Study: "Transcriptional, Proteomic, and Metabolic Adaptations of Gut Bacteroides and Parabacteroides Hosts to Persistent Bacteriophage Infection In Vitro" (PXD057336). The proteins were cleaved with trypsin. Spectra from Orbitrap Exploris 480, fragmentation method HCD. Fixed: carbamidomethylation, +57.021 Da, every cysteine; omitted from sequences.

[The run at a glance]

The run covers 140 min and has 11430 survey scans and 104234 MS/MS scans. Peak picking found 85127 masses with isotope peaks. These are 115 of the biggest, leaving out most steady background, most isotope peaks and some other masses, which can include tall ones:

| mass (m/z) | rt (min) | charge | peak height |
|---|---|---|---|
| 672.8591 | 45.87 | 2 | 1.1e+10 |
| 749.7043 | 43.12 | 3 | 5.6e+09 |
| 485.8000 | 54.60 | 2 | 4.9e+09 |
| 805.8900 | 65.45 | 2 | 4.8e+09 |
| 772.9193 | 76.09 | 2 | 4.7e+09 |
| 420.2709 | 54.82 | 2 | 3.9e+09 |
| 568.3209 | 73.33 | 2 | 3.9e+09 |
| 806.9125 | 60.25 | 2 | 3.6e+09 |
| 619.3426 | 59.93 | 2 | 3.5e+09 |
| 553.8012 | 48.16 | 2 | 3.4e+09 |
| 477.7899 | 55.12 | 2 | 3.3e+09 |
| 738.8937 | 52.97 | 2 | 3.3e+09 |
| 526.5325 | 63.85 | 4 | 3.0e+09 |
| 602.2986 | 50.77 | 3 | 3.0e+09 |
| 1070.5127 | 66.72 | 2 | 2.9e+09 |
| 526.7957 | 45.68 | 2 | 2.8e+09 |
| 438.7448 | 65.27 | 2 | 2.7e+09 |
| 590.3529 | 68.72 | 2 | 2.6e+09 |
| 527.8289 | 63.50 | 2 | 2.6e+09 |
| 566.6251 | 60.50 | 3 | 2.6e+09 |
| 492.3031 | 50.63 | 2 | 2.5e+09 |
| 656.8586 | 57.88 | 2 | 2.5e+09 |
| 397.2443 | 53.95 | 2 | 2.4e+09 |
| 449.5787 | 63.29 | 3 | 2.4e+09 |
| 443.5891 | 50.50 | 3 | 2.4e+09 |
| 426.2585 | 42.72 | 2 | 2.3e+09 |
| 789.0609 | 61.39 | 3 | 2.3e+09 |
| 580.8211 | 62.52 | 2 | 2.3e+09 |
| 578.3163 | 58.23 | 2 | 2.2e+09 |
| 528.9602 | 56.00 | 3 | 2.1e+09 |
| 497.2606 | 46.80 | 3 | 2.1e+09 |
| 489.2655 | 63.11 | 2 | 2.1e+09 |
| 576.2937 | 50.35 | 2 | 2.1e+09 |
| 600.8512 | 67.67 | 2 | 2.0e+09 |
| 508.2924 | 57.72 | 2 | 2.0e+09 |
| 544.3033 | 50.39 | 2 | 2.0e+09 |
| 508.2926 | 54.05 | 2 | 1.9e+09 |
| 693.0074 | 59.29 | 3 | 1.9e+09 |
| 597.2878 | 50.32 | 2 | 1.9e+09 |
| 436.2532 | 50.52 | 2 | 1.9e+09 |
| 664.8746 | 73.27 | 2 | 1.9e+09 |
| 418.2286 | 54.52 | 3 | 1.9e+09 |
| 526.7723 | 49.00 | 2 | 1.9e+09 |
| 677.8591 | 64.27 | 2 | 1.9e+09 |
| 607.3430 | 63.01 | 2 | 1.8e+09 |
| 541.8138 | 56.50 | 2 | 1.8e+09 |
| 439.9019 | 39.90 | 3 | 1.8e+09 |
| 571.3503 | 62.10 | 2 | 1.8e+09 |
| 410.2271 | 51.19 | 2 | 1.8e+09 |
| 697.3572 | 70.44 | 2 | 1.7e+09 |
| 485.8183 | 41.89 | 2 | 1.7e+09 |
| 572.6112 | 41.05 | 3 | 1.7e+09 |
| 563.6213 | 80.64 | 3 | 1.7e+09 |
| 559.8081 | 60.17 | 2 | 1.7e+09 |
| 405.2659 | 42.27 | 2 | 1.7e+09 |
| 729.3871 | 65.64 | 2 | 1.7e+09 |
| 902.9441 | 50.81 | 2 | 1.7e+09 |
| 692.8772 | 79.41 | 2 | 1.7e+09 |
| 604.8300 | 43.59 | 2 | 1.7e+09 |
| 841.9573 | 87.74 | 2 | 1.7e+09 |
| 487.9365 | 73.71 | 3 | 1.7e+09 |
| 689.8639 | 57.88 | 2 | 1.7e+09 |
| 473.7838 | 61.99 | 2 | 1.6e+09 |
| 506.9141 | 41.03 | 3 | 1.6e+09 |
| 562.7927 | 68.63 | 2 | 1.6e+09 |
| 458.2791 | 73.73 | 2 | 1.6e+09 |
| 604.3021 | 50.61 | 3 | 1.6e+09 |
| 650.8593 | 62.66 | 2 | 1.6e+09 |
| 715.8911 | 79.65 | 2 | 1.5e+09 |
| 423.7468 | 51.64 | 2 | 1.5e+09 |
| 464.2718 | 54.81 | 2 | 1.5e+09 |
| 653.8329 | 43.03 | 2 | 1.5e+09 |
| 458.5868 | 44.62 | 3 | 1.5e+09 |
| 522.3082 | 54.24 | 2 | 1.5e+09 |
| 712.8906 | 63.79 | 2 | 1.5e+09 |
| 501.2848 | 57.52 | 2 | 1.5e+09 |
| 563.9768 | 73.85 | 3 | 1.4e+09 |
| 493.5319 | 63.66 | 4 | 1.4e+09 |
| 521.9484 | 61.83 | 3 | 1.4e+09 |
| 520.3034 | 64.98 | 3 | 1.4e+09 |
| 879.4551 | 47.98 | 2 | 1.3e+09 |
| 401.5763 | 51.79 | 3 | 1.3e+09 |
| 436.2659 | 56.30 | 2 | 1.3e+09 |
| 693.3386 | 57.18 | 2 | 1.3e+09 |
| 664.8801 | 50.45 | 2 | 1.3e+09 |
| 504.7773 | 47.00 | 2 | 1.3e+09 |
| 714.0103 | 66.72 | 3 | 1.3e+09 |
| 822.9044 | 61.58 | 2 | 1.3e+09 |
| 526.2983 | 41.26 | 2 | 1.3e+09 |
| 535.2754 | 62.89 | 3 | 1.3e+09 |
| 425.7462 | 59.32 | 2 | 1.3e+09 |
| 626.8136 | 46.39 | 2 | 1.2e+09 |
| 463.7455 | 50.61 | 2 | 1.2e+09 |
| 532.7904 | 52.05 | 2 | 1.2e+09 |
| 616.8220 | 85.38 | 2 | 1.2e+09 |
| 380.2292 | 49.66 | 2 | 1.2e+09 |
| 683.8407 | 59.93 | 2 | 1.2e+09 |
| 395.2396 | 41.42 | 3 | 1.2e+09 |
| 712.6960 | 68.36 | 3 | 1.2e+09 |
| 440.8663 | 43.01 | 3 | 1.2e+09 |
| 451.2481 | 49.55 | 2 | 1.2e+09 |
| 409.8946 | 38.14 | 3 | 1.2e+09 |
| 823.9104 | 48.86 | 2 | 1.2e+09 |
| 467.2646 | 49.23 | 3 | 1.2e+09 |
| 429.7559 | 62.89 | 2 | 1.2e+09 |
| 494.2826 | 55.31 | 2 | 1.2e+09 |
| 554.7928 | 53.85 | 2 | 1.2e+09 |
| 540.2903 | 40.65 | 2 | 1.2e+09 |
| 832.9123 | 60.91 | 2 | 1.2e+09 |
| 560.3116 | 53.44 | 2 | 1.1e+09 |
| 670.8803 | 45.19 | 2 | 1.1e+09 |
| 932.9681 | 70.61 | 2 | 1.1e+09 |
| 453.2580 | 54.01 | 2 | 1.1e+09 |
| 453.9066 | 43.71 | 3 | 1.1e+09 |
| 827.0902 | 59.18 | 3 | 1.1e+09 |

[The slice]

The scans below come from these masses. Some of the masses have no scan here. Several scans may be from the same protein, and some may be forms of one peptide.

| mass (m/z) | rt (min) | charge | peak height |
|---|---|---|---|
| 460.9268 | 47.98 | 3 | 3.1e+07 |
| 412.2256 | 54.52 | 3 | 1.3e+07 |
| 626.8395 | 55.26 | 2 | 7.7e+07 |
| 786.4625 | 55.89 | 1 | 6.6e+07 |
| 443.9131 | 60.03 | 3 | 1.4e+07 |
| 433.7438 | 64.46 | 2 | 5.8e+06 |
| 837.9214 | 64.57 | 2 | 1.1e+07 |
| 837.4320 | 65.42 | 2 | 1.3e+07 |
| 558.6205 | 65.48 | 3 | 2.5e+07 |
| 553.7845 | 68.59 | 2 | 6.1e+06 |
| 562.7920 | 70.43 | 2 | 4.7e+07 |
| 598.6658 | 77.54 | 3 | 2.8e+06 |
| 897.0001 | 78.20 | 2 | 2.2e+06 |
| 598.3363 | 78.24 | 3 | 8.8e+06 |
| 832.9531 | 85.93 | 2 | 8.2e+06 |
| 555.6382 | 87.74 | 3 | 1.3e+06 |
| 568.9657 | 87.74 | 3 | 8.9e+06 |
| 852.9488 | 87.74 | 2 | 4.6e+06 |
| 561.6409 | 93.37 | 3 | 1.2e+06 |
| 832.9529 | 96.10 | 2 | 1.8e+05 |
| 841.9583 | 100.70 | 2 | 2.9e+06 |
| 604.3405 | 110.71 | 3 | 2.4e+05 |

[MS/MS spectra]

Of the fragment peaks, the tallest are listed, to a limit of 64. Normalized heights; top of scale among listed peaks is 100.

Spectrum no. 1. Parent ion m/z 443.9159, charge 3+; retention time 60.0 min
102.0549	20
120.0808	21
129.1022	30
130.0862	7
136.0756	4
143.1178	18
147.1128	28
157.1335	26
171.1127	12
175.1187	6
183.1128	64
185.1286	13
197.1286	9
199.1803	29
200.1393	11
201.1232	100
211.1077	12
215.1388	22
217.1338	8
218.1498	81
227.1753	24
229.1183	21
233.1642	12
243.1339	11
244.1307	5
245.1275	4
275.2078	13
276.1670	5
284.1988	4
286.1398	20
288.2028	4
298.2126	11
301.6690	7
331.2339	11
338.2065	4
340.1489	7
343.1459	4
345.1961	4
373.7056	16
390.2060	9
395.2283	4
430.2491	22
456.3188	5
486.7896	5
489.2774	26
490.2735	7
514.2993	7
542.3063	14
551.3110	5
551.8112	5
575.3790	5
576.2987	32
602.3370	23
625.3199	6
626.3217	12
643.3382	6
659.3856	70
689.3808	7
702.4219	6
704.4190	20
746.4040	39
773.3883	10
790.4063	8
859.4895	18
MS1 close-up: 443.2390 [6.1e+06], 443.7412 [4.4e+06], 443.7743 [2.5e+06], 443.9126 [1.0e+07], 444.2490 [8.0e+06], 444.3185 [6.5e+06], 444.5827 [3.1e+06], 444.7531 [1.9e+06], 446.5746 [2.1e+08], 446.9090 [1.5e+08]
Marked peaks:
| m/z | ion |
|---|---|
| 147.1128 | y1 |
| 275.2078 | y2 |
| 576.2987 | y5 |
| 689.3808 | y6 |
| 345.1961 | y6 2+ |
| 746.4040 | y7 |
| 373.7056 | y7 2+ |
| 859.4895 | y8 |
| 430.2491 | y8 2+ |
| 486.7896 | y9 2+ |
| 551.3110 | y10 2+ |
| 229.1183 | b2 |
| 129.1022 | y1-H2O |
| 130.0862 | y1-NH3 |
| 542.3063 | y10-H2O 2+ |
| 211.1077 | b2-H2O |
| 340.1489 | b3-H2O |
| 102.0549 | a1 |
| 201.1232 | a2 |
| 284.1988 | int. ILG |
| 551.8112 | y10 2+ M+1 |
Suggested sequence: EVEILGLGEDKK
Probability: 99%
Source protein: Elongation factor Tu (tuf, A0A4Q5HIY9, Bacteroides intestinalis)

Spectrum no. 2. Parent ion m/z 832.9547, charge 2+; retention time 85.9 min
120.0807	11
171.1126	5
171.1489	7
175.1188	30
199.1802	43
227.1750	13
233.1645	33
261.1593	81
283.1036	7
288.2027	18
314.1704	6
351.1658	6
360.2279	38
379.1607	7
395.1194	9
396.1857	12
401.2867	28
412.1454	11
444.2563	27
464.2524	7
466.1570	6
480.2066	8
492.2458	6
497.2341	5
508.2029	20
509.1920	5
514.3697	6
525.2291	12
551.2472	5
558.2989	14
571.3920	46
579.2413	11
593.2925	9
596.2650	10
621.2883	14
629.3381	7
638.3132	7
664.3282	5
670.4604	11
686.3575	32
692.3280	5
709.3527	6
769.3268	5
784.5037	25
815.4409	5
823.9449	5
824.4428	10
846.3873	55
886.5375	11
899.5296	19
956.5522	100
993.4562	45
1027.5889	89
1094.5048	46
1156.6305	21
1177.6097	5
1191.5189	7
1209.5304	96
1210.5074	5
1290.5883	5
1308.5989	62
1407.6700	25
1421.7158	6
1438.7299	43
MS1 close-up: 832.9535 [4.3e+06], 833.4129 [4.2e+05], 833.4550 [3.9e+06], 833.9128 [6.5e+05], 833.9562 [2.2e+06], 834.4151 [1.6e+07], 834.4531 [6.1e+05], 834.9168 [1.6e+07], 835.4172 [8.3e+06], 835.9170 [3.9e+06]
Marked peaks:
| m/z | ion |
|---|---|
| 175.1188 | y1 |
| 288.2027 | y2 |
| 401.2867 | y3 |
| 514.3697 | y4 |
| 571.3920 | y5 |
| 670.4604 | y6 |
| 784.5037 | y7 |
| 899.5296 | y8 |
| 956.5522 | y9 |
| 1027.5889 | y10 |
| 1156.6305 | y11 |
| 1438.7299 | y14 |
| 227.1750 | b2 |
| 638.3132 | b6 |
| 709.3527 | b7 |
| 1094.5048 | b11 |
| 492.2458 | b5-NH3 |
| 621.2883 | b6-NH3 |
| 692.3280 | b7-NH3 |
| 199.1802 | a2 |
| 823.9449 | parent-H2O 2+ |
| 824.4428 | parent-NH3 2+ |
| 171.1126 | int. GL |
| 283.1036 | int. D(-h2o)QG |
| 396.1857 | int. LD(-h2o)QG |
| 412.1454 | int. D(-h2o)QGE |
Suggested sequence: LLD(-h2o)QGEAGDNVGLLLR
Probability: 85%
Source protein: Elongation factor Tu (tuf, A0A4Q5HIY9, Bacteroides intestinalis)

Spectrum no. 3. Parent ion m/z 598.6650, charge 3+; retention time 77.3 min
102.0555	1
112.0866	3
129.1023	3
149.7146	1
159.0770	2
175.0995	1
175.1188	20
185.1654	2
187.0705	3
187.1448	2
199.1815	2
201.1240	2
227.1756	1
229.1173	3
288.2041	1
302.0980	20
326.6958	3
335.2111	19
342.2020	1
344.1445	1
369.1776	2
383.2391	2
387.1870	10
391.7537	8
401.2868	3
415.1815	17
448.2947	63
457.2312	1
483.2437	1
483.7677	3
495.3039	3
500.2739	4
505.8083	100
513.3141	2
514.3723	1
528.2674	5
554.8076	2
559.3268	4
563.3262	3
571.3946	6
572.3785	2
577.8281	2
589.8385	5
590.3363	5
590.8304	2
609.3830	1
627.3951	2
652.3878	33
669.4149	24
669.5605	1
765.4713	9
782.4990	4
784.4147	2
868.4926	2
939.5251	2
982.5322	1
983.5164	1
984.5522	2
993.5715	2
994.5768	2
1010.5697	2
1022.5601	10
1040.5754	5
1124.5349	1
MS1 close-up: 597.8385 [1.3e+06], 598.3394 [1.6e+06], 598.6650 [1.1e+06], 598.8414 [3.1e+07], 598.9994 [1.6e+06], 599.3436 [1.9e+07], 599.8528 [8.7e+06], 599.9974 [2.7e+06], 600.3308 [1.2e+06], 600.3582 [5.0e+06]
Marked peaks: -
Suggested sequence: no peptide assigned

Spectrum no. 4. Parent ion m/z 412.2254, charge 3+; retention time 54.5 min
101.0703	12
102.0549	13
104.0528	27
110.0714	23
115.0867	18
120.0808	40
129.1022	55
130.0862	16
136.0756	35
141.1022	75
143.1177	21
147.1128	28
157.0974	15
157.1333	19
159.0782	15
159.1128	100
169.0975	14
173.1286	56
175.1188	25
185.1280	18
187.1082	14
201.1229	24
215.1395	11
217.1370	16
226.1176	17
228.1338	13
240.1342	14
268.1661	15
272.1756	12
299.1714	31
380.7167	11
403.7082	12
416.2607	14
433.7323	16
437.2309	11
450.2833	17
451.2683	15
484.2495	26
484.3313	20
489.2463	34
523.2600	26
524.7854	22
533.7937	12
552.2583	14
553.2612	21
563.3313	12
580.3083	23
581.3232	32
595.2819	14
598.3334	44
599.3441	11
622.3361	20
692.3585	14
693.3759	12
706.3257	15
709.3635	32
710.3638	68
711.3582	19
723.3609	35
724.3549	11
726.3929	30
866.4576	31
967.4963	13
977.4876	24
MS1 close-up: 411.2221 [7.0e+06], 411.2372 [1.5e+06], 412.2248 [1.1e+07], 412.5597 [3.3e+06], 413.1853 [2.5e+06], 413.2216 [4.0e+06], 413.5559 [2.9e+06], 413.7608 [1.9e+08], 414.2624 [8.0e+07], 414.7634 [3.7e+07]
Marked peaks:
| m/z | ion |
|---|---|
| 147.1128 | y1 |
| 450.2833 | y3 |
| 581.3232 | y4 |
| 710.3638 | y5 |
| 866.4576 | y7 |
| 433.7323 | y7 2+ |
| 967.4963 | y8 |
| 533.7937 | y9 2+ |
| 169.0975 | b2 |
| 268.1661 | b3 |
| 129.1022 | y1-H2O |
| 130.0862 | y1-NH3 |
| 692.3585 | y5-H2O |
| 524.7854 | y9-H2O 2+ |
| 141.1022 | a2 |
| 102.0549 | immonium E |
| 104.0528 | immonium M |
| 120.0808 | immonium F |
Suggested sequence: S(-h2o)VVTGVEMFRK
Probability: 75%
Source protein: Elongation factor Tu (tuf, A0A4Q5HIY9, Bacteroides intestinalis), if the peptide is right

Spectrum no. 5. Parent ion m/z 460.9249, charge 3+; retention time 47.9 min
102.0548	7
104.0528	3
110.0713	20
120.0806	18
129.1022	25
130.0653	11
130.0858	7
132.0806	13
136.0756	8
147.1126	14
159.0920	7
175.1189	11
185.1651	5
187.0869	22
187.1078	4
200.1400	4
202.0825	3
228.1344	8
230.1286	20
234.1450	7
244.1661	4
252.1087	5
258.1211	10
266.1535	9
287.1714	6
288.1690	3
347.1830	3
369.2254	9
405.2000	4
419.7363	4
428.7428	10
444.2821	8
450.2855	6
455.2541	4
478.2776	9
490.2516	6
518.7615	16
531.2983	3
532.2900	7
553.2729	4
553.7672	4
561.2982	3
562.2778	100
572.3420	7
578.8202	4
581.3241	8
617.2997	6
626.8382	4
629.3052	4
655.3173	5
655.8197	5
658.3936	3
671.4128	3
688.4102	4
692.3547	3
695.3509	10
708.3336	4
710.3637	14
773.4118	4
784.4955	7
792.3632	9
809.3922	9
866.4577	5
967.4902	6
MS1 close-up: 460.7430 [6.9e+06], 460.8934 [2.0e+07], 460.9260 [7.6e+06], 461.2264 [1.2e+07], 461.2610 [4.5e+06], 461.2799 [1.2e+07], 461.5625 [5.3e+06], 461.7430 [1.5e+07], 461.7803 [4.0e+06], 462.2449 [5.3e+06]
Marked peaks:
| m/z | ion |
|---|---|
| 147.1126 | y1 |
| 450.2855 | y3 |
| 581.3241 | y4 |
| 710.3637 | y5 |
| 866.4577 | y7 |
| 967.4902 | y8 |
| 626.8382 | y11 2+ |
| 572.3420 | b6 |
| 671.4128 | b7 |
| 129.1022 | y1-H2O |
| 130.0858 | y1-NH3 |
| 692.3547 | y5-H2O |
| 455.2541 | parent-NH3 3+ |
| 102.0548 | immonium E |
| 104.0528 | immonium M |
| 120.0806 | immonium F |
Suggested sequence: KSVVTGVEMFRK
Probability: 90%
Source protein: Elongation factor Tu (tuf, A0A4Q5HIY9, Bacteroides intestinalis)
Another precursor seems to contribute: INYYPPR, 2+, precursor 461.74. Ions: y1 175.1189, b2 228.1344, y3 369.2254, y4 532.2900, y5 695.3509, y6 809.3922

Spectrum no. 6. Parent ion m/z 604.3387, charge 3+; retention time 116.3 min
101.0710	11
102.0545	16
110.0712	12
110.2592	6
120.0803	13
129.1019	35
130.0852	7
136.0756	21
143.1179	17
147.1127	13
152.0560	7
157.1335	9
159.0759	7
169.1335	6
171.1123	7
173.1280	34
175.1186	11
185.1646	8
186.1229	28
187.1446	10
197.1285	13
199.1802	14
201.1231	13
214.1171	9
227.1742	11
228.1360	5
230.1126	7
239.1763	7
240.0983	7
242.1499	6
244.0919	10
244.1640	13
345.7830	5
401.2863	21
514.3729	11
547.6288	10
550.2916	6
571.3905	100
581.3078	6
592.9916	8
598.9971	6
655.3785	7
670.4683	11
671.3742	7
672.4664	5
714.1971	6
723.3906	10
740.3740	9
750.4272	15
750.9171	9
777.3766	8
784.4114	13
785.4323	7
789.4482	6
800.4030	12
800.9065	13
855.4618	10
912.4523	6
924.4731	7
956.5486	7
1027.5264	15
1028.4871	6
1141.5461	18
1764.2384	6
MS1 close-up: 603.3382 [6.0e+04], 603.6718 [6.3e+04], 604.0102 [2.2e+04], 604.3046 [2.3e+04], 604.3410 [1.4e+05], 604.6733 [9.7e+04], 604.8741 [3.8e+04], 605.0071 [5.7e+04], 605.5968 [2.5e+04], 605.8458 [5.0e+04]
Compared with scan 2, this peptide measures about 146.10 Da heavier. The peaks in common include that scan's y1, y3, y4, y5, y6 and y9. Moved by the same mass: that scan's b6 to 784.4114 (b7 here), b7 to 855.4618 (b8 here).
Marked peaks:
| m/z | ion |
|---|---|
| 175.1186 | y1 |
| 401.2863 | y3 |
| 514.3729 | y4 |
| 571.3905 | y5 |
| 670.4683 | y6 |
| 956.5486 | y9 |
| 655.3785 | b6 |
| 784.4114 | b7 |
| 855.4618 | b8 |
| 1141.5461 | b11 |
| 169.1335 | b3-H2O 2+ |
| 244.0919 | int. AGD |
| 101.0710 | immonium Q |
| 102.0545 | immonium E |
Suggested sequence: KLLDQGEAGDNVGLLLR
Probability: 99%
Source protein: Elongation factor Tu (tuf, A0A4Q5HIY9, Bacteroides intestinalis)

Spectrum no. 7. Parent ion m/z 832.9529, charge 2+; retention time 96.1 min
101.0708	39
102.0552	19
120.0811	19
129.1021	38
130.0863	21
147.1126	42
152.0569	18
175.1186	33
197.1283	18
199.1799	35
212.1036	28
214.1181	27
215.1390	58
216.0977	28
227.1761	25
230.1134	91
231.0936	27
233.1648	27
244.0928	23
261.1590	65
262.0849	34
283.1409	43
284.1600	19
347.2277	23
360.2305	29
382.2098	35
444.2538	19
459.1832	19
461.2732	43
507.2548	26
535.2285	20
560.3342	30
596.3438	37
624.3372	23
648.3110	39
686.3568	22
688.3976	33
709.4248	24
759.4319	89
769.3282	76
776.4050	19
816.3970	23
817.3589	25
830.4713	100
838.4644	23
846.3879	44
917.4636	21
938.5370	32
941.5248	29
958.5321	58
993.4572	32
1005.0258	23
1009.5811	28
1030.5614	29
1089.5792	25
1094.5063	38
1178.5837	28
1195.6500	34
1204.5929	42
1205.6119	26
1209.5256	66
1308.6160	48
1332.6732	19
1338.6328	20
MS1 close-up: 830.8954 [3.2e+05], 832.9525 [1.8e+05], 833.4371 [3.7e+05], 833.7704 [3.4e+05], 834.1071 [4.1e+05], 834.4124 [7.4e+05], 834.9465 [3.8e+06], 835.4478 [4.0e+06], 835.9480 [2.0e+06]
Marked peaks:
| m/z | ion |
|---|---|
| 175.1186 | y1 |
| 938.5370 | y9 |
| 1009.5811 | y10 |
| 1195.6500 | y12 |
| 776.4050 | y15 2+ |
| 227.1761 | b2 |
| 1094.5063 | b11 |
| 199.1799 | a2 |
| 101.0708 | immonium Q |
| 102.0552 | immonium E |
Suggested sequence: LLDQGEAGD(-h2o)NVGLLLR
Probability: 35%
Source protein: Elongation factor Tu (tuf, A0A4Q5HIY9, Bacteroides intestinalis), if the peptide is right

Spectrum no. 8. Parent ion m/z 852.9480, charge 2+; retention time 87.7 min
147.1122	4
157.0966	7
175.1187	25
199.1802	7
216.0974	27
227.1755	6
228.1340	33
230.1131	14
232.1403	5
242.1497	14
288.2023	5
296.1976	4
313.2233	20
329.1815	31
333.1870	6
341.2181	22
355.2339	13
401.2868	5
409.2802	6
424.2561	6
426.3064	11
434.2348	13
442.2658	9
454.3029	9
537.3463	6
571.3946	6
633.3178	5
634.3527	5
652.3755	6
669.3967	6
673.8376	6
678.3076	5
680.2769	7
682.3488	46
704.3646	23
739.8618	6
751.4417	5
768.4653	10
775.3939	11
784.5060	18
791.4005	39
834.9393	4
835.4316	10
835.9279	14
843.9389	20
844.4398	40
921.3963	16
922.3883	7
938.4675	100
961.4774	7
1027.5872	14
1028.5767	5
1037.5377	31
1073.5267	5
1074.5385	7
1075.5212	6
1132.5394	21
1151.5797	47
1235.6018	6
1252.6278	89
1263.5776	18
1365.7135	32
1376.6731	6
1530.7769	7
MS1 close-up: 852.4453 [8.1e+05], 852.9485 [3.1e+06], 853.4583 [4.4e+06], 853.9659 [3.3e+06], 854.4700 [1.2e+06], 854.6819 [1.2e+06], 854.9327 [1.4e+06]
Relative to scan 2, the neutral mass is about 39.99 Da heavier. The peaks in common include scan 2's b2, y1, y2, y3, y5, y7 and y10. Shifted by that mass: that scan's b6 to 678.3076.
Marked peaks:
| m/z | ion |
|---|---|
| 175.1187 | y1 |
| 288.2023 | y2 |
| 401.2868 | y3 |
| 571.3946 | y5 |
| 784.5060 | y7 |
| 1027.5872 | y10 |
| 682.3488 | y13 2+ |
| 739.8618 | y14 2+ |
| 227.1755 | b2 |
| 678.3076 | b6 |
| 921.3963 | b9 |
| 1530.7769 | b15 |
| 673.8376 | y13-NH3 2+ |
| 199.1802 | a2 |
| 843.9389 | parent-H2O 2+ |
| 844.4398 | parent-NH3 2+ |
Suggested sequence: LLDQGEAGDNVGLLLR and a sodium ion in place of a proton (+21.982 Da), position not fixed by the fragments
Probability: 90%
Source protein: Elongation factor Tu (tuf, A0A4Q5HIY9, Bacteroides intestinalis)

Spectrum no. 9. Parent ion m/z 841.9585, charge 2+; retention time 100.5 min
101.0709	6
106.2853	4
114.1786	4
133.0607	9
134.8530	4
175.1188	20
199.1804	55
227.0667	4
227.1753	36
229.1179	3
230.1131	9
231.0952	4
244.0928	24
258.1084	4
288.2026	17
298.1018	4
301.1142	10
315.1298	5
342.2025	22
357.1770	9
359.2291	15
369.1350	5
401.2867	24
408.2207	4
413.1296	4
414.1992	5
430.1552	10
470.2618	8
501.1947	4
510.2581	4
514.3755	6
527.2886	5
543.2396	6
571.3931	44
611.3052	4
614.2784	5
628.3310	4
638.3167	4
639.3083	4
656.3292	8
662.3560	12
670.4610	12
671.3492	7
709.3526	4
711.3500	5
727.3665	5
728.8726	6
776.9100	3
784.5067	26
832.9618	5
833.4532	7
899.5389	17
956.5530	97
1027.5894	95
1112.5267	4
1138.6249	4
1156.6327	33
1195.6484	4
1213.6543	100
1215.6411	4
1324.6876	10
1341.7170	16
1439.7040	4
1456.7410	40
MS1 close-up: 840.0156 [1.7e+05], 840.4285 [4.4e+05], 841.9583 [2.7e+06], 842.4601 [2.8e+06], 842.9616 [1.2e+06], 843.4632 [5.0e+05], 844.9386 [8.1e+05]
Against scan 2, this peptide measures about 18.01 Da heavier. Recurring here: that scan's y4, y5, y6, y7, y8, y9, y10 and y11. Moved by the same mass: that scan's b6 to 656.3292, b7 to 727.3665, b11 to 1112.5267, y14 to 1456.7410.
Marked peaks:
| m/z | ion |
|---|---|
| 175.1188 | y1 |
| 288.2026 | y2 |
| 401.2867 | y3 |
| 514.3755 | y4 |
| 571.3931 | y5 |
| 670.4610 | y6 |
| 784.5067 | y7 |
| 899.5389 | y8 |
| 956.5530 | y9 |
| 1027.5894 | y10 |
| 1156.6327 | y11 |
| 1213.6543 | y12 |
| 1341.7170 | y13 |
| 1456.7410 | y14 |
| 728.8726 | y14 2+ |
| 227.1753 | b2 |
| 342.2025 | b3 |
| 470.2618 | b4 |
| 527.2886 | b5 |
| 656.3292 | b6 |
| 727.3665 | b7 |
| 1112.5267 | b11 |
| 1138.6249 | y11-H2O |
| 1195.6484 | y12-H2O |
| 1324.6876 | y13-NH3 |
| 662.3560 | y13-H2O 2+ |
| 1439.7040 | y14-NH3 |
| 776.9100 | y15-NH3 2+ |
| 510.2581 | b5-NH3 |
| 638.3167 | b6-H2O |
| 709.3526 | b7-H2O |
| 199.1804 | a2 |
| 628.3310 | a6 |
| 832.9618 | parent-H2O 2+ |
| 833.4532 | parent-NH3 2+ |
| 229.1179 | int. LD |
| 244.0928 | int. DQ |
| 258.1084 | int. GEA |
| 301.1142 | int. DQG |
| 315.1298 | int. QGE |
| 357.1770 | int. LDQ |
| 414.1992 | int. LDQG |
| 430.1552 | int. DQGE |
| 101.0709 | immonium Q |
Suggested sequence: LLDQGEAGDNVGLLLR
Probability: 99%
Source protein: Elongation factor Tu (tuf, A0A4Q5HIY9, Bacteroides intestinalis)

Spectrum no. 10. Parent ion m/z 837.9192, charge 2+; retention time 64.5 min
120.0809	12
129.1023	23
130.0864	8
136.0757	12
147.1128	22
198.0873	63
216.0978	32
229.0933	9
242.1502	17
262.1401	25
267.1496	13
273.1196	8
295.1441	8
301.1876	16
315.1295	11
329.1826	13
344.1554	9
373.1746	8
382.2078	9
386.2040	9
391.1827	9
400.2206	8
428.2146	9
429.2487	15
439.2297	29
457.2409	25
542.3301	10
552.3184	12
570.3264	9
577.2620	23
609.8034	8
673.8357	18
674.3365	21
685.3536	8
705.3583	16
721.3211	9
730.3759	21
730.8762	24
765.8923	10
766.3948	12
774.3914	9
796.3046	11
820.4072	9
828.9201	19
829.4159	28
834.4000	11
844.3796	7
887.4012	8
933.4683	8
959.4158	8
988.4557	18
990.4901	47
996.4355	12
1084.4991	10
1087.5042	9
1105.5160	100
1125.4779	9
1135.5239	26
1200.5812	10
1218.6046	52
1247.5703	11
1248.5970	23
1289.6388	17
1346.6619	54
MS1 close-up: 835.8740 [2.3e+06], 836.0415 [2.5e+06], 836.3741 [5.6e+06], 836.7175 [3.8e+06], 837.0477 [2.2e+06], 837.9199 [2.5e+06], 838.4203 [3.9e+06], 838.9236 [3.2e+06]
Marked peaks:
| m/z | ion |
|---|---|
| 147.1128 | y1 |
| 262.1401 | y2 |
| 391.1827 | y3 |
| 577.2620 | y4 |
| 705.3583 | y5 |
| 834.4000 | y6 |
| 933.4683 | y7 |
| 990.4901 | y8 |
| 1105.5160 | y9 |
| 1218.6046 | y10 |
| 609.8034 | y10 2+ |
| 1289.6388 | y11 |
| 1346.6619 | y12 |
| 673.8357 | y12 2+ |
| 730.3759 | y13 2+ |
| 765.8923 | y14 2+ |
| 216.0978 | b3 |
| 329.1826 | b4 |
| 386.2040 | b5 |
| 457.2409 | b6 |
| 570.3264 | b7 |
| 685.3536 | b8 |
| 129.1023 | y1-H2O |
| 130.0864 | y1-NH3 |
| 373.1746 | y3-H2O |
| 1087.5042 | y9-H2O |
| 1200.5812 | y10-H2O |
| 198.0873 | b3-H2O |
| 439.2297 | b6-H2O |
| 552.3184 | b7-H2O |
| 301.1876 | a4 |
| 429.2487 | a6 |
| 542.3301 | a7 |
| 828.9201 | parent-H2O 2+ |
| 829.4159 | parent-NH3 2+ |
| 242.1502 | int. ALG |
| 674.3365 | y12 2+ M+1 |
| 730.8762 | y13 2+ M+1 |
| 766.3948 | y14 2+ M+1 |
Suggested sequence: GSALGALN(deam)GVEKWEDK
Probability: 99%
Source protein: Elongation factor Tu (tuf, A0A4Q5HIY9, Bacteroides intestinalis)

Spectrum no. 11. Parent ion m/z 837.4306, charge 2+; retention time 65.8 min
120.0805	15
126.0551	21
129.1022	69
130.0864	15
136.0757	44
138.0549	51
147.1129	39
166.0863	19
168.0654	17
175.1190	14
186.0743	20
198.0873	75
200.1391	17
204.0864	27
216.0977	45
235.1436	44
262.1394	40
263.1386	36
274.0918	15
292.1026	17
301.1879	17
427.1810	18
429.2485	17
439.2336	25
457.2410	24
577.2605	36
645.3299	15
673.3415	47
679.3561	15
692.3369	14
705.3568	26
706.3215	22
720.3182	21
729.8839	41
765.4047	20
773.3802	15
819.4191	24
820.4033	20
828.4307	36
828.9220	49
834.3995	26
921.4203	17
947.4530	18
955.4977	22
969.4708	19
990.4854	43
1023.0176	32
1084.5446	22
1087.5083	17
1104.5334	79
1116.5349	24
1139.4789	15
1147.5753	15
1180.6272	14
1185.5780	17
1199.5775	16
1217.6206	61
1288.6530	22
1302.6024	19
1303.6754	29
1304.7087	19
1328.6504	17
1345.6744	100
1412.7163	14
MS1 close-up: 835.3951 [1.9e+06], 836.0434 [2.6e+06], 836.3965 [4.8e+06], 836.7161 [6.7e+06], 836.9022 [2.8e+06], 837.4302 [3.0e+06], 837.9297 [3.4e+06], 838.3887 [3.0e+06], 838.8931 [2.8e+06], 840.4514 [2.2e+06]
Against scan 10, the neutral mass is about 0.98 Da lighter. Recurring here: scan 10's b3, b6, y1, y2, y4, y5, y6 and y8. Moved by the same mass, divided by the ion's charge: that scan's y9 to 1104.5334, y10 to 1217.6206, y11 to 1288.6530, y12 to 1345.6744, y12 2+ to 673.3415.
Marked peaks:
| m/z | ion |
|---|---|
| 147.1129 | y1 |
| 262.1394 | y2 |
| 577.2605 | y4 |
| 705.3568 | y5 |
| 834.3995 | y6 |
| 990.4854 | y8 |
| 1104.5334 | y9 |
| 1217.6206 | y10 |
| 1288.6530 | y11 |
| 1345.6744 | y12 |
| 673.3415 | y12 2+ |
| 729.8839 | y13 2+ |
| 765.4047 | y14 2+ |
| 216.0977 | b3 |
| 457.2410 | b6 |
| 1412.7163 | b14 |
| 129.1022 | y1-H2O |
| 130.0864 | y1-NH3 |
| 1087.5083 | y9-NH3 |
| 1328.6504 | y12-NH3 |
| 198.0873 | b3-H2O |
| 439.2336 | b6-H2O |
| 429.2485 | a6 |
| 828.4307 | parent-H2O 2+ |
| 828.9220 | parent-NH3 2+ |
Suggested sequence: GSALGALNGVEKWEDK
Probability: 99%
Source protein: Elongation factor Tu (tuf, A0A4Q5HIY9, Bacteroides intestinalis)

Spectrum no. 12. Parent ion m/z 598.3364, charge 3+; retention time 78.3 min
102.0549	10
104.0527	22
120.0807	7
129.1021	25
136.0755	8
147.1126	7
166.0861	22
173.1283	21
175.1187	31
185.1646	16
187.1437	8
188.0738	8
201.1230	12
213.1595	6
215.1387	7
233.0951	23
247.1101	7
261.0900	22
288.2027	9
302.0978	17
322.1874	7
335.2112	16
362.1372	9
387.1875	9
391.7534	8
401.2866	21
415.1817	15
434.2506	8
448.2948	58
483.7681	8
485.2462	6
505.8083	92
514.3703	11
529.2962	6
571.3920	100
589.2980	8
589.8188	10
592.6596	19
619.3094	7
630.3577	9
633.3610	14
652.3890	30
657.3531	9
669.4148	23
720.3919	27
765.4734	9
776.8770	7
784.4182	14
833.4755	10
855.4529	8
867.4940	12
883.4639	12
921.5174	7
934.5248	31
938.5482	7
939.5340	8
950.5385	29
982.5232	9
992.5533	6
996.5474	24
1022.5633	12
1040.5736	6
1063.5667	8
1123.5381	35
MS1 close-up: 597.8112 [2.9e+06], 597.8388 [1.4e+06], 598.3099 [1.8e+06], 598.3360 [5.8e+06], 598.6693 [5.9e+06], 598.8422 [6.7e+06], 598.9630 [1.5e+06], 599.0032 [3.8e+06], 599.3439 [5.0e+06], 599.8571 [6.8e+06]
Against scan 6, this peptide measures about 18.01 Da lighter. Recurring here: scan 6's b7, b8, y1, y3, y4 and y5. Moved by the same mass: scan 6's b11 to 1123.5381, y9 to 938.5482.
Marked peaks:
| m/z | ion |
|---|---|
| 175.1187 | y1 |
| 288.2027 | y2 |
| 401.2866 | y3 |
| 514.3703 | y4 |
| 571.3920 | y5 |
| 938.5482 | y9 |
| 784.4182 | b7 |
| 855.4529 | b8 |
| 1123.5381 | b11 |
| 921.5174 | y9-NH3 |
| 992.5533 | y10-NH3 |
| 592.6596 | parent-NH3 3+ |
| 102.0549 | immonium E |
Suggested sequence: KLLDQGEAGD(-h2o)NVGLLLR
Probability: 85%
Source protein: Elongation factor Tu (tuf, A0A4Q5HIY9, Bacteroides intestinalis)

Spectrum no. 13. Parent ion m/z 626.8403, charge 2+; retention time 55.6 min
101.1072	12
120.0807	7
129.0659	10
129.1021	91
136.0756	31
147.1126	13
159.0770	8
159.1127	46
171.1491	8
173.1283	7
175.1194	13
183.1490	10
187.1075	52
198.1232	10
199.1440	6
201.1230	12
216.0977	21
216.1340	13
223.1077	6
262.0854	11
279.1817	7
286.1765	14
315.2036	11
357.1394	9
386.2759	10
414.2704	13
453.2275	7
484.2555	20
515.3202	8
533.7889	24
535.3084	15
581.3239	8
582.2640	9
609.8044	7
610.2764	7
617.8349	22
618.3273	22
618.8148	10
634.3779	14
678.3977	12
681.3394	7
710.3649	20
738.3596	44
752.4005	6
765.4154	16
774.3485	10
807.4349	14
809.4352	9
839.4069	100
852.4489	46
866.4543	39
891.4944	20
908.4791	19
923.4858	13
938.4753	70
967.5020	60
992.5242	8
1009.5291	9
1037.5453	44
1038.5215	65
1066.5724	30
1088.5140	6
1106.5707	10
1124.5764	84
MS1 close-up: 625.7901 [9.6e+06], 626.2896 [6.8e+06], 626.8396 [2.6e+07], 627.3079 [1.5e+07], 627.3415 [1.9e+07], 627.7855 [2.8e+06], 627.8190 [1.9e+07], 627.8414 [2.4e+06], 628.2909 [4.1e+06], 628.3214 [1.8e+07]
Compared with scan 5, this peptide measures about 128.09 Da lighter. Shifted by that mass: scan 5's y4 to 453.2275 (y3 here), y5 to 582.2640 (y4 here), y7 to 738.3596 (y6 here), y8 to 839.4069 (y7 here).
Marked peaks:
| m/z | ion |
|---|---|
| 175.1194 | y1 |
| 453.2275 | y3 |
| 582.2640 | y4 |
| 681.3394 | y5 |
| 738.3596 | y6 |
| 839.4069 | y7 |
| 938.4753 | y8 |
| 1037.5453 | y9 |
| 1124.5764 | y10 |
| 216.1340 | b2 |
| 315.2036 | b3 |
| 414.2704 | b4 |
| 515.3202 | b5 |
| 1106.5707 | y10-H2O |
| 198.1232 | b2-H2O |
| 101.1072 | a1 |
| 386.2759 | a4 |
| 617.8349 | parent-H2O 2+ |
| 618.3273 | parent-NH3 2+ |
| 286.1765 | int. SVV |
| 120.0807 | immonium F |
Suggested sequence: KSVVTGVEMFR
Probability: 99%
Source protein: Elongation factor Tu (tuf, A0A4Q5HIY9, Bacteroides intestinalis)
Another precursor seems to contribute: SGTTTETALAFR, 2+, precursor 627.82. Ions: y6 678.3977, y7 807.4349, y8 908.4791, y9 1009.5291

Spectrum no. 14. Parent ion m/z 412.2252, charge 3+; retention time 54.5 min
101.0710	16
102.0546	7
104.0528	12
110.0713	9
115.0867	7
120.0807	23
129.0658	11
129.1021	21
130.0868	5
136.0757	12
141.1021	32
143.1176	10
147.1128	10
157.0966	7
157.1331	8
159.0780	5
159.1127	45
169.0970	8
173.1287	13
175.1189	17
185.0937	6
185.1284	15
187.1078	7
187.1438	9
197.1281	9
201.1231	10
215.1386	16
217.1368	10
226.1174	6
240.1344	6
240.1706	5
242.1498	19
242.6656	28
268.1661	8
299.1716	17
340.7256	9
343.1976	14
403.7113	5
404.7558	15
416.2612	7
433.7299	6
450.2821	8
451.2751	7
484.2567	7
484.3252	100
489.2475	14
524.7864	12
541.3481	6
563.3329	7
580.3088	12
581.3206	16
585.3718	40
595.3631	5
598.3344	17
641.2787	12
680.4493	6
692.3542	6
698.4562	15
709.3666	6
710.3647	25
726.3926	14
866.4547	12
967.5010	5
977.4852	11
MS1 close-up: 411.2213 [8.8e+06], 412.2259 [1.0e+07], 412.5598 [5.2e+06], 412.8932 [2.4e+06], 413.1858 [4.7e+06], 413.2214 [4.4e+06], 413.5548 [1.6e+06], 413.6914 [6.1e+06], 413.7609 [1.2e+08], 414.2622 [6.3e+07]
Marked peaks:
| m/z | ion |
|---|---|
| 147.1128 | y1 |
| 450.2821 | y3 |
| 581.3206 | y4 |
| 710.3647 | y5 |
| 866.4547 | y7 |
| 433.7299 | y7 2+ |
| 967.5010 | y8 |
| 484.2567 | y8 2+ |
| 169.0970 | b2 |
| 268.1661 | b3 |
| 129.1021 | y1-H2O |
| 130.0868 | y1-NH3 |
| 692.3542 | y5-H2O |
| 524.7864 | y9-H2O 2+ |
| 141.1021 | a2 |
| 240.1706 | a3 |
| 102.0546 | immonium E |
| 104.0528 | immonium M |
| 120.0807 | immonium F |
Suggested sequence: S(-h2o)VVTGVEMFRK
Probability: 35%
Runners-up: SVVT(-h2o)GVEMFRK, probability 10%
Source protein: Elongation factor Tu (tuf, A0A4Q5HIY9, Bacteroides intestinalis), if the peptide is right

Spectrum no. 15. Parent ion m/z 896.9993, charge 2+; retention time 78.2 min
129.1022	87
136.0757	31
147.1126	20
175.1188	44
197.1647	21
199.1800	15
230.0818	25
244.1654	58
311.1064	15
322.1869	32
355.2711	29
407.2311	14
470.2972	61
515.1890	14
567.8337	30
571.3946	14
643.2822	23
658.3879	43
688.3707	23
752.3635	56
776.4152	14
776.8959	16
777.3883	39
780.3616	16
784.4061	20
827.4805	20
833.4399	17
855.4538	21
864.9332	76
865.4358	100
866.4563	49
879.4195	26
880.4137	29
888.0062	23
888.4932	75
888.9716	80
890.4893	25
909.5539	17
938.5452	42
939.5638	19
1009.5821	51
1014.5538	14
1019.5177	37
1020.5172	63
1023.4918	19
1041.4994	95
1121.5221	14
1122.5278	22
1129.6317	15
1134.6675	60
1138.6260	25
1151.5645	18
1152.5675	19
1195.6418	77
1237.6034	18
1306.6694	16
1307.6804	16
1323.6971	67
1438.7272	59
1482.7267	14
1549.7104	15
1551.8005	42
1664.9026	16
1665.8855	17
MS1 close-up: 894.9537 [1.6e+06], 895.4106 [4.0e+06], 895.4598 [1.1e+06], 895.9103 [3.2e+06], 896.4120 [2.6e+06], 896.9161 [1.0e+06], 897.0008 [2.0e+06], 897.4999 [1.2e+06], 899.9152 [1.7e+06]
The same neutral mass as scan 12, in a different charge state and at about the same time. Shared peaks include scan 12's b7, b8, y1, y5 and y9.
Marked peaks:
| m/z | ion |
|---|---|
| 175.1188 | y1 |
| 571.3946 | y5 |
| 938.5452 | y9 |
| 1009.5821 | y10 |
| 1138.6260 | y11 |
| 1195.6418 | y12 |
| 1323.6971 | y13 |
| 1438.7272 | y14 |
| 1551.8005 | y15 |
| 776.4152 | y15 2+ |
| 1664.9026 | y16 |
| 355.2711 | b3 |
| 470.2972 | b4 |
| 784.4061 | b7 |
| 855.4538 | b8 |
| 1306.6694 | y13-NH3 |
| 888.0062 | parent-H2O 2+ |
| 888.4932 | parent-NH3 2+ |
| 1307.6804 | y13-NH3 M+1 |
Suggested sequence: KLLDQGEAGD(-h2o)NVGLLLR
Probability: 85%
Source protein: Elongation factor Tu (tuf, A0A4Q5HIY9, Bacteroides intestinalis)

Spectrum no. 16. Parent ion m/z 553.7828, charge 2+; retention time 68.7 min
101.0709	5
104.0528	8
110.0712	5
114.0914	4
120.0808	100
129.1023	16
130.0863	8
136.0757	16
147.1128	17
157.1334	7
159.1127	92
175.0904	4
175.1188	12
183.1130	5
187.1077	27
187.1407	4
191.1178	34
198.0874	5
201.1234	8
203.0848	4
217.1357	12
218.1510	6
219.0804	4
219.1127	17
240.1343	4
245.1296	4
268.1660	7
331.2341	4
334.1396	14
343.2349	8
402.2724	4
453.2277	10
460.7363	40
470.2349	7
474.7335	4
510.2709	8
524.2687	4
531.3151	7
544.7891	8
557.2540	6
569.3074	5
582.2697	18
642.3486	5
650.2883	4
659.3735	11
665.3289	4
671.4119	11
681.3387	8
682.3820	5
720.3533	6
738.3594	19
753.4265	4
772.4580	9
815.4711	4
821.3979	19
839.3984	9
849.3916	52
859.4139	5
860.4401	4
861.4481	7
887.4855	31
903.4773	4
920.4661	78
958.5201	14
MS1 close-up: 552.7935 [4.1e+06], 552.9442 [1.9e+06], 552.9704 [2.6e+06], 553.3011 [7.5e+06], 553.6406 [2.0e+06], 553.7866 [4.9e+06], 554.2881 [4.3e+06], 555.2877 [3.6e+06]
Against scan 13, this peptide measures about 146.12 Da lighter. Recurring here: that scan's y1, y3, y4, y5 and y6.
Marked peaks:
| m/z | ion |
|---|---|
| 175.1188 | y1 |
| 453.2277 | y3 |
| 582.2697 | y4 |
| 681.3387 | y5 |
| 738.3594 | y6 |
| 821.3979 | y7 |
| 920.4661 | y8 |
| 460.7363 | y8 2+ |
| 510.2709 | y9 2+ |
| 187.1077 | b2 |
| 720.3533 | y6-H2O |
| 268.1660 | b3-H2O |
| 159.1127 | a2 |
| 183.1130 | int. VT(-h2o) |
| 240.1343 | int. VT(-h2o)G |
| 104.0528 | immonium M |
| 120.0808 | immonium F |
Suggested sequence: SVVT(-h2o)GVEMFR
Probability: 85%
Source protein: Elongation factor Tu (tuf, A0A4Q5HIY9, Bacteroides intestinalis)

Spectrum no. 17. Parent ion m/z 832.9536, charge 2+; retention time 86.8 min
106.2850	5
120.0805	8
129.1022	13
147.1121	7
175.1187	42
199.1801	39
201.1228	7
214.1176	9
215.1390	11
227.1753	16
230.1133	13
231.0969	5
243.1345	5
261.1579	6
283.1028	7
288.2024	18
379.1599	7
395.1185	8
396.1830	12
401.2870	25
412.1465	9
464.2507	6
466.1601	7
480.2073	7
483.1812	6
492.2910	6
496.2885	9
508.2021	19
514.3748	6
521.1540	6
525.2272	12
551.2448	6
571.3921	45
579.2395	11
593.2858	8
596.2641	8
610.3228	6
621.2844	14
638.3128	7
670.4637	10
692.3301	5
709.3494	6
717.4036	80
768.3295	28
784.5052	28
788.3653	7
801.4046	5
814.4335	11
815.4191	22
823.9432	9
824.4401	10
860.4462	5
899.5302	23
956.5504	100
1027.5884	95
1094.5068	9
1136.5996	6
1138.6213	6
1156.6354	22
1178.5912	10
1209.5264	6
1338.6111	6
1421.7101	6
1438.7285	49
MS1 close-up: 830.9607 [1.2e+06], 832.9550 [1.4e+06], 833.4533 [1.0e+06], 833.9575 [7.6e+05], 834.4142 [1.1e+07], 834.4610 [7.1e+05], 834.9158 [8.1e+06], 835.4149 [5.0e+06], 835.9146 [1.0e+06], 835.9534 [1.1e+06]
Same precursor as scan 2. Shared peaks include that scan's y5, y6, y7, y8, y9, y10, y11 and y14.
Marked peaks:
| m/z | ion |
|---|---|
| 175.1187 | y1 |
| 288.2024 | y2 |
| 401.2870 | y3 |
| 514.3748 | y4 |
| 571.3921 | y5 |
| 670.4637 | y6 |
| 784.5052 | y7 |
| 899.5302 | y8 |
| 956.5504 | y9 |
| 1027.5884 | y10 |
| 1156.6354 | y11 |
| 1438.7285 | y14 |
| 227.1753 | b2 |
| 638.3128 | b6 |
| 709.3494 | b7 |
| 1094.5068 | b11 |
| 1138.6213 | y11-H2O |
| 1421.7101 | y14-NH3 |
| 621.2844 | b6-NH3 |
| 692.3301 | b7-NH3 |
| 199.1801 | a2 |
| 610.3228 | a6 |
| 823.9432 | parent-H2O 2+ |
| 824.4401 | parent-NH3 2+ |
| 214.1176 | int. NV |
| 283.1028 | int. D(-h2o)QG |
| 412.1465 | int. D(-h2o)QGE |
Suggested sequence: LLD(-h2o)QGEAGDNVGLLLR
Probability: 80%
Source protein: Elongation factor Tu (tuf, A0A4Q5HIY9, Bacteroides intestinalis), if the peptide is right

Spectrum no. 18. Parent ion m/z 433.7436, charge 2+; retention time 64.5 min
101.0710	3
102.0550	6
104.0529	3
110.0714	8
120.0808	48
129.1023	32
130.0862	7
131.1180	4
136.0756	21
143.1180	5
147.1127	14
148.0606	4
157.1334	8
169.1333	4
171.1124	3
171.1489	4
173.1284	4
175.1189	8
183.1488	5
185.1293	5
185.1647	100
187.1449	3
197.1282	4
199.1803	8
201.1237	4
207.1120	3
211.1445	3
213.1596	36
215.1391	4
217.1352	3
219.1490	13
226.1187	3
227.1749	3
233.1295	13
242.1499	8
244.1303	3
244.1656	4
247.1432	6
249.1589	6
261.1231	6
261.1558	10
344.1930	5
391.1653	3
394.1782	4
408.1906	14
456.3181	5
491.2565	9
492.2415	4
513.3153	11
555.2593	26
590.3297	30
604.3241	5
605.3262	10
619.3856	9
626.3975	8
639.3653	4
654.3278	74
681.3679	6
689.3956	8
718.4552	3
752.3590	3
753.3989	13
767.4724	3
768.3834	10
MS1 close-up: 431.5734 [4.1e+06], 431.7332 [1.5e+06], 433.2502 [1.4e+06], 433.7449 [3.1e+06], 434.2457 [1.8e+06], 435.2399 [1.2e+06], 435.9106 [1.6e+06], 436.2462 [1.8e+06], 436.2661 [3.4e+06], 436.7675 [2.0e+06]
Marked peaks:
| m/z | ion |
|---|---|
| 147.1127 | y1 |
| 261.1558 | y2 |
| 408.1906 | y3 |
| 555.2593 | y4 |
| 654.3278 | y5 |
| 753.3989 | y6 |
| 213.1596 | b2 |
| 129.1023 | y1-H2O |
| 130.0862 | y1-NH3 |
| 244.1303 | y2-NH3 |
| 344.1930 | y3-CH4SO |
| 391.1653 | y3-NH3 |
| 590.3297 | y5-CH4SO |
| 689.3956 | y6-CH4SO |
| 185.1647 | a2 |
| 219.1490 | int. VF-CO |
| 247.1432 | int. VF |
| 394.1782 | int. VFM(ox) |
| 104.0529 | immonium M |
| 120.0808 | immonium F |
Suggested sequence: LVVFM(ox)NK
Probability: 99%
Source protein: Elongation factor Tu (tuf, A0A4Q5HIY9, Bacteroides intestinalis)

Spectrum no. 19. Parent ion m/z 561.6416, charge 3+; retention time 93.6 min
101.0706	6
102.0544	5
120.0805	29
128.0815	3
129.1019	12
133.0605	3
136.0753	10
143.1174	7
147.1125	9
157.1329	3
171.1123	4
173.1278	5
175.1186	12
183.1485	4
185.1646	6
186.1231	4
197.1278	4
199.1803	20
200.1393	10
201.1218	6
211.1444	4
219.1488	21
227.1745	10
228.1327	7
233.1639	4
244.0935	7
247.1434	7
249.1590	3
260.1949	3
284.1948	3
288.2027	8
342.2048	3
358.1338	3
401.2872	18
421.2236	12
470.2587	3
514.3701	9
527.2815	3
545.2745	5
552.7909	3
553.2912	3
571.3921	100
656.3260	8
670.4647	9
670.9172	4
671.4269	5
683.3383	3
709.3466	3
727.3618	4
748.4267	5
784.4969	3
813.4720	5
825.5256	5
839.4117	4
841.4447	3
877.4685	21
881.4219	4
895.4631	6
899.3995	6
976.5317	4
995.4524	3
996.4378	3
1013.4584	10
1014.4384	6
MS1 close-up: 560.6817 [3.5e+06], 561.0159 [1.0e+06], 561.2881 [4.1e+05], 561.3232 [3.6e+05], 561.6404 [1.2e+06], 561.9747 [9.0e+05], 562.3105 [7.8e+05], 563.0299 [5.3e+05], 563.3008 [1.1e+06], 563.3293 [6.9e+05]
Same neutral mass as scan 9, in a different charge state, but 7 min earlier. Recurring here: scan 9's b7, y1, y2, y3, y4, y5, y6 and y7.
Marked peaks:
| m/z | ion |
|---|---|
| 175.1186 | y1 |
| 288.2027 | y2 |
| 401.2872 | y3 |
| 514.3701 | y4 |
| 571.3921 | y5 |
| 670.4647 | y6 |
| 784.4969 | y7 |
| 227.1745 | b2 |
| 342.2048 | b3 |
| 470.2587 | b4 |
| 527.2815 | b5 |
| 656.3260 | b6 |
| 727.3618 | b7 |
| 899.3995 | b9 |
| 1013.4584 | b10 |
| 709.3466 | b7-H2O |
| 995.4524 | b10-H2O |
| 996.4378 | b10-NH3 |
| 199.1803 | a2 |
| 143.1174 | int. GL-CO |
| 171.1123 | int. GL |
| 244.0935 | int. DQ |
| 284.1948 | int. GLL |
| 358.1338 | int. AGDN |
| 101.0706 | immonium Q |
| 102.0544 | immonium E |
Suggested sequence: LLDQGEAGDNVGLLLR
Probability: 99%
Source protein: Elongation factor Tu (tuf, A0A4Q5HIY9, Bacteroides intestinalis)

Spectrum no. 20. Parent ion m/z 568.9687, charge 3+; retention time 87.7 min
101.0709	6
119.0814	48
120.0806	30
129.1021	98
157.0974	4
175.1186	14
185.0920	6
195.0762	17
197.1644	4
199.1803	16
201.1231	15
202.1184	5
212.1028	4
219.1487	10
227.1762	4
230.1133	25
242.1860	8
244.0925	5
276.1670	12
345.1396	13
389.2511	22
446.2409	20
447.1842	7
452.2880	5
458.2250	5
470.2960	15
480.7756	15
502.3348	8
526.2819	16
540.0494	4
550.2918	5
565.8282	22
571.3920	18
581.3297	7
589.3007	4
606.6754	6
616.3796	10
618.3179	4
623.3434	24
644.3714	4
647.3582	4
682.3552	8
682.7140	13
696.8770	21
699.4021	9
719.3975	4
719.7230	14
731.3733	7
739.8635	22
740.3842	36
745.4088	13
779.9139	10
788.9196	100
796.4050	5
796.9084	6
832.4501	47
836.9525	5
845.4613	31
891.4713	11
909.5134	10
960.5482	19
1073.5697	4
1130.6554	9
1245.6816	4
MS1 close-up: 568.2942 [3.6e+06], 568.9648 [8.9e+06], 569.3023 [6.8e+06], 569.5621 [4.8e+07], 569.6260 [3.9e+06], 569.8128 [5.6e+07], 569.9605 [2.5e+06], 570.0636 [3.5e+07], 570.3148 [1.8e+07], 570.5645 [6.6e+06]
Marked peaks:
| m/z | ion |
|---|---|
| 175.1186 | y1 |
| 571.3920 | y5 |
| 618.3179 | y12 2+ |
| 682.3552 | y13 2+ |
| 739.8635 | y14 2+ |
| 796.4050 | y15 2+ |
| 227.1762 | b2 |
| 199.1803 | a2 |
| 101.0709 | immonium Q |
| 796.9084 | y15 2+ M+1 |
Suggested sequence: LLDQGEAGDNVGLLLR plus a sodium ion in place of a proton (+21.982 Da), site not determined
Probability: 40%
Source protein: Elongation factor Tu (tuf, A0A4Q5HIY9, Bacteroides intestinalis), if the peptide is right

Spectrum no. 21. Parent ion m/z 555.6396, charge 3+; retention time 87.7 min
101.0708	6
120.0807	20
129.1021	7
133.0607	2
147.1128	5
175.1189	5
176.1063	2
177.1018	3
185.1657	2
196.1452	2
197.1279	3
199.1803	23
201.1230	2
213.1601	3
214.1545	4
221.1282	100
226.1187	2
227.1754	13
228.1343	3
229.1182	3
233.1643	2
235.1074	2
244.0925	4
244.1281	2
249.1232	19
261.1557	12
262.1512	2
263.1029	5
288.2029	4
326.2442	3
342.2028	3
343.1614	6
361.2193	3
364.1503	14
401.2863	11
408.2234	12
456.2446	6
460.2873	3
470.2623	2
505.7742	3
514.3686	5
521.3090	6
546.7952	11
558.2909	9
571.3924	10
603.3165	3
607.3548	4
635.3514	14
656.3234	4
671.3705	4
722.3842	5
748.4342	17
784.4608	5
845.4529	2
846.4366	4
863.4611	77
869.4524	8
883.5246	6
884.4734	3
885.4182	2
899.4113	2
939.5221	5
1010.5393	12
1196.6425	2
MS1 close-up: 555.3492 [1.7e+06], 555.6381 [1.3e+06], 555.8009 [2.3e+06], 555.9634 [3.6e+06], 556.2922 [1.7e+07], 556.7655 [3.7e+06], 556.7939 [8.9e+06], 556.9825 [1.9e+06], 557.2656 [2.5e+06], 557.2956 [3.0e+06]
Marked peaks:
| m/z | ion |
|---|---|
| 175.1189 | y1 |
| 288.2029 | y2 |
| 401.2863 | y3 |
| 514.3686 | y4 |
| 571.3924 | y5 |
| 227.1754 | b2 |
| 342.2028 | b3 |
| 470.2623 | b4 |
| 656.3234 | b6 |
| 199.1803 | a2 |
| 101.0708 | immonium Q |
Suggested sequence: LLDQGEAGD(-h2o)NVGLLLR
Probability: 30%
Source protein: Elongation factor Tu (tuf, A0A4Q5HIY9, Bacteroides intestinalis), if the peptide is right

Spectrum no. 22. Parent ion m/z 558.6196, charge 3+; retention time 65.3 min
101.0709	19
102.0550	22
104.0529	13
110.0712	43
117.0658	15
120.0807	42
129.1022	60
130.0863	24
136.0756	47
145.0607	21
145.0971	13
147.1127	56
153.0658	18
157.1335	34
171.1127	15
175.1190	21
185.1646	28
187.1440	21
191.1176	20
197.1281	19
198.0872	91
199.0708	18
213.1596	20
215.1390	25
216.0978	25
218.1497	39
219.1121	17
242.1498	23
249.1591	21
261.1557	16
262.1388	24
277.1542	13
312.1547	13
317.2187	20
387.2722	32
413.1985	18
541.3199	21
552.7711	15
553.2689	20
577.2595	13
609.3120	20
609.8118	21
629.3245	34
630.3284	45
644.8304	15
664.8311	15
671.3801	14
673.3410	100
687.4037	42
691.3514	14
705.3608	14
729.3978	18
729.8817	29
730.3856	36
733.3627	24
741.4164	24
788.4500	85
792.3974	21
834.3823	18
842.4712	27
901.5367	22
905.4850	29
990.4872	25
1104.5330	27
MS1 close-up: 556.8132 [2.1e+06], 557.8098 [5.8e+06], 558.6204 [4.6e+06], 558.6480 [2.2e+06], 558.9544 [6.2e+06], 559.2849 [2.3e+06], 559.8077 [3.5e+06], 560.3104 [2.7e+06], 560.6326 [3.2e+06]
The same neutral mass as scan 11, in a different charge state. Recurring here: that scan's y1, y2, y4, y5, y8, y9, y12 2+ and y13 2+.
Marked peaks:
| m/z | ion |
|---|---|
| 147.1127 | y1 |
| 262.1388 | y2 |
| 577.2595 | y4 |
| 705.3608 | y5 |
| 990.4872 | y8 |
| 1104.5330 | y9 |
| 552.7711 | y9 2+ |
| 609.3120 | y10 2+ |
| 644.8304 | y11 2+ |
| 673.3410 | y12 2+ |
| 729.8817 | y13 2+ |
| 145.0607 | b2 |
| 216.0978 | b3 |
| 129.1022 | y1-H2O |
| 130.0863 | y1-NH3 |
| 664.8311 | y12-NH3 2+ |
| 198.0872 | b3-H2O |
| 117.0658 | a2 |
| 242.1498 | int. ALG |
| 102.0550 | immonium E |
| 553.2689 | y9 2+ M+1 |
| 609.8118 | y10 2+ M+1 |
| 730.3856 | y13 2+ M+1 |
Suggested sequence: GSALGALNGVEKWEDK
Probability: 99%
Source protein: Elongation factor Tu (tuf, A0A4Q5HIY9, Bacteroides intestinalis)

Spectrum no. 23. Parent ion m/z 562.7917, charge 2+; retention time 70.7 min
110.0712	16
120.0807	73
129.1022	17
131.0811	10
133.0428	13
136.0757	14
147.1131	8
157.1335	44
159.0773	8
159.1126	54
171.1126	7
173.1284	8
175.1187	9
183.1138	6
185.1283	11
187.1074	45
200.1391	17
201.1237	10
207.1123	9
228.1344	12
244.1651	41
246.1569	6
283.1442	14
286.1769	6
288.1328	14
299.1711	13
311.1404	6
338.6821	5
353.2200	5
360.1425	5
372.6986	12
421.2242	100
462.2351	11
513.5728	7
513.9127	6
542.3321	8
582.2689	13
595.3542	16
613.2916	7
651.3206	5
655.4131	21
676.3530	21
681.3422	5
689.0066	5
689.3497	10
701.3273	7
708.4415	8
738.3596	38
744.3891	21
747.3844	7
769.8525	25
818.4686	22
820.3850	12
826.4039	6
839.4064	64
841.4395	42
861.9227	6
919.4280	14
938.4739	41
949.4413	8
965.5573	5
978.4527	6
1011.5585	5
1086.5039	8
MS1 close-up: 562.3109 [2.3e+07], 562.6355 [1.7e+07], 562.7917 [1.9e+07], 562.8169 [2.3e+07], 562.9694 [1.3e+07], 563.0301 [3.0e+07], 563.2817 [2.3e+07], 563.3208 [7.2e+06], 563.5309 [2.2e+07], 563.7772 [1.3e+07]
Relative to scan 16, this peptide measures about 18.02 Da heavier. The peaks in common include that scan's b2, y1, y4, y5 and y6. Shifted by that mass: that scan's y7 to 839.4064, y8 to 938.4739.
Marked peaks:
| m/z | ion |
|---|---|
| 175.1187 | y1 |
| 582.2689 | y4 |
| 681.3422 | y5 |
| 738.3596 | y6 |
| 839.4064 | y7 |
| 938.4739 | y8 |
| 187.1074 | b2 |
| 286.1769 | b3 |
| 159.1126 | a2 |
| 120.0807 | immonium F |
Suggested sequence: SVVTGVEMFR
Probability: 99%
Source protein: Elongation factor Tu (tuf, A0A4Q5HIY9, Bacteroides intestinalis)
Another precursor seems to contribute: NKPIAAICAAPMMLGK, 3+, precursor 562.64. Ions: y1 147.1131, b6 595.3542, y6 676.3530, b7 708.4415, y7 747.3844, y9 978.4527

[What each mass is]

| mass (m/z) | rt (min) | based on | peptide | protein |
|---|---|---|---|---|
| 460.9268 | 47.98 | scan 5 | KSVVTGVEMFRK | tuf |
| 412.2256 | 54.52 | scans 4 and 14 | S(-h2o)VVTGVEMFRK (uncertain) | tuf, if the peptide is right |
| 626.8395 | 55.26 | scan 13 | KSVVTGVEMFR | tuf |
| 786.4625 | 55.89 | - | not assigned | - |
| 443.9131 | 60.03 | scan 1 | EVEILGLGEDKK | tuf |
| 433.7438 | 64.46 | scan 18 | LVVFM(ox)NK | tuf |
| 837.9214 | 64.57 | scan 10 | GSALGALN(deam)GVEKWEDK | tuf |
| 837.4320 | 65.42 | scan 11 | GSALGALNGVEKWEDK | tuf |
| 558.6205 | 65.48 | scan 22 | GSALGALNGVEKWEDK | tuf |
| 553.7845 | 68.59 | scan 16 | SVVT(-h2o)GVEMFR | tuf |
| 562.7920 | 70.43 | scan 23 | SVVTGVEMFR | tuf |
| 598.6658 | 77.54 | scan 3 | not assigned | - |
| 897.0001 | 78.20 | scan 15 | KLLDQGEAGD(-h2o)NVGLLLR | tuf |
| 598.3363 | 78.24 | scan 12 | KLLDQGEAGD(-h2o)NVGLLLR | tuf |
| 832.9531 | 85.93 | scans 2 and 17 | LLD(-h2o)QGEAGDNVGLLLR | tuf |
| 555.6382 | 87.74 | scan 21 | LLDQGEAGD(-h2o)NVGLLLR (only a guess) | tuf, if the peptide is right |
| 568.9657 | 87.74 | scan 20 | LLDQGEAGDNVGLLLR, carrying a sodium ion in place of a proton (+21.982 Da) at an undetermined site (only a guess) | tuf, if the peptide is right |
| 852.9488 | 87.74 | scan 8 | LLDQGEAGDNVGLLLR with a sodium ion in place of a proton (+21.982 Da) (unlocalised) | tuf |
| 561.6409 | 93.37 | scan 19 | LLDQGEAGDNVGLLLR | tuf |
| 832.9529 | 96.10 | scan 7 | LLDQGEAGD(-h2o)NVGLLLR (only a guess) | tuf, if the peptide is right |
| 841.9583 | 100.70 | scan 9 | LLDQGEAGDNVGLLLR | tuf |
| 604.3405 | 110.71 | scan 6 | KLLDQGEAGDNVGLLLR | tuf |

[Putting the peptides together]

- Scans 1, 2, 5, 6, 8, 9, 10, 11, 12, 13, 15, 16, 18, 19, 22 and 23: 8 peptides of Elongation factor Tu (tuf, A0A4Q5HIY9, Bacteroides intestinalis). These scans cover residues 131-137, 173-188 and 242-280 of its 394 residues. Scans 4, 7, 14, 17, 20 and 21 may belong here too.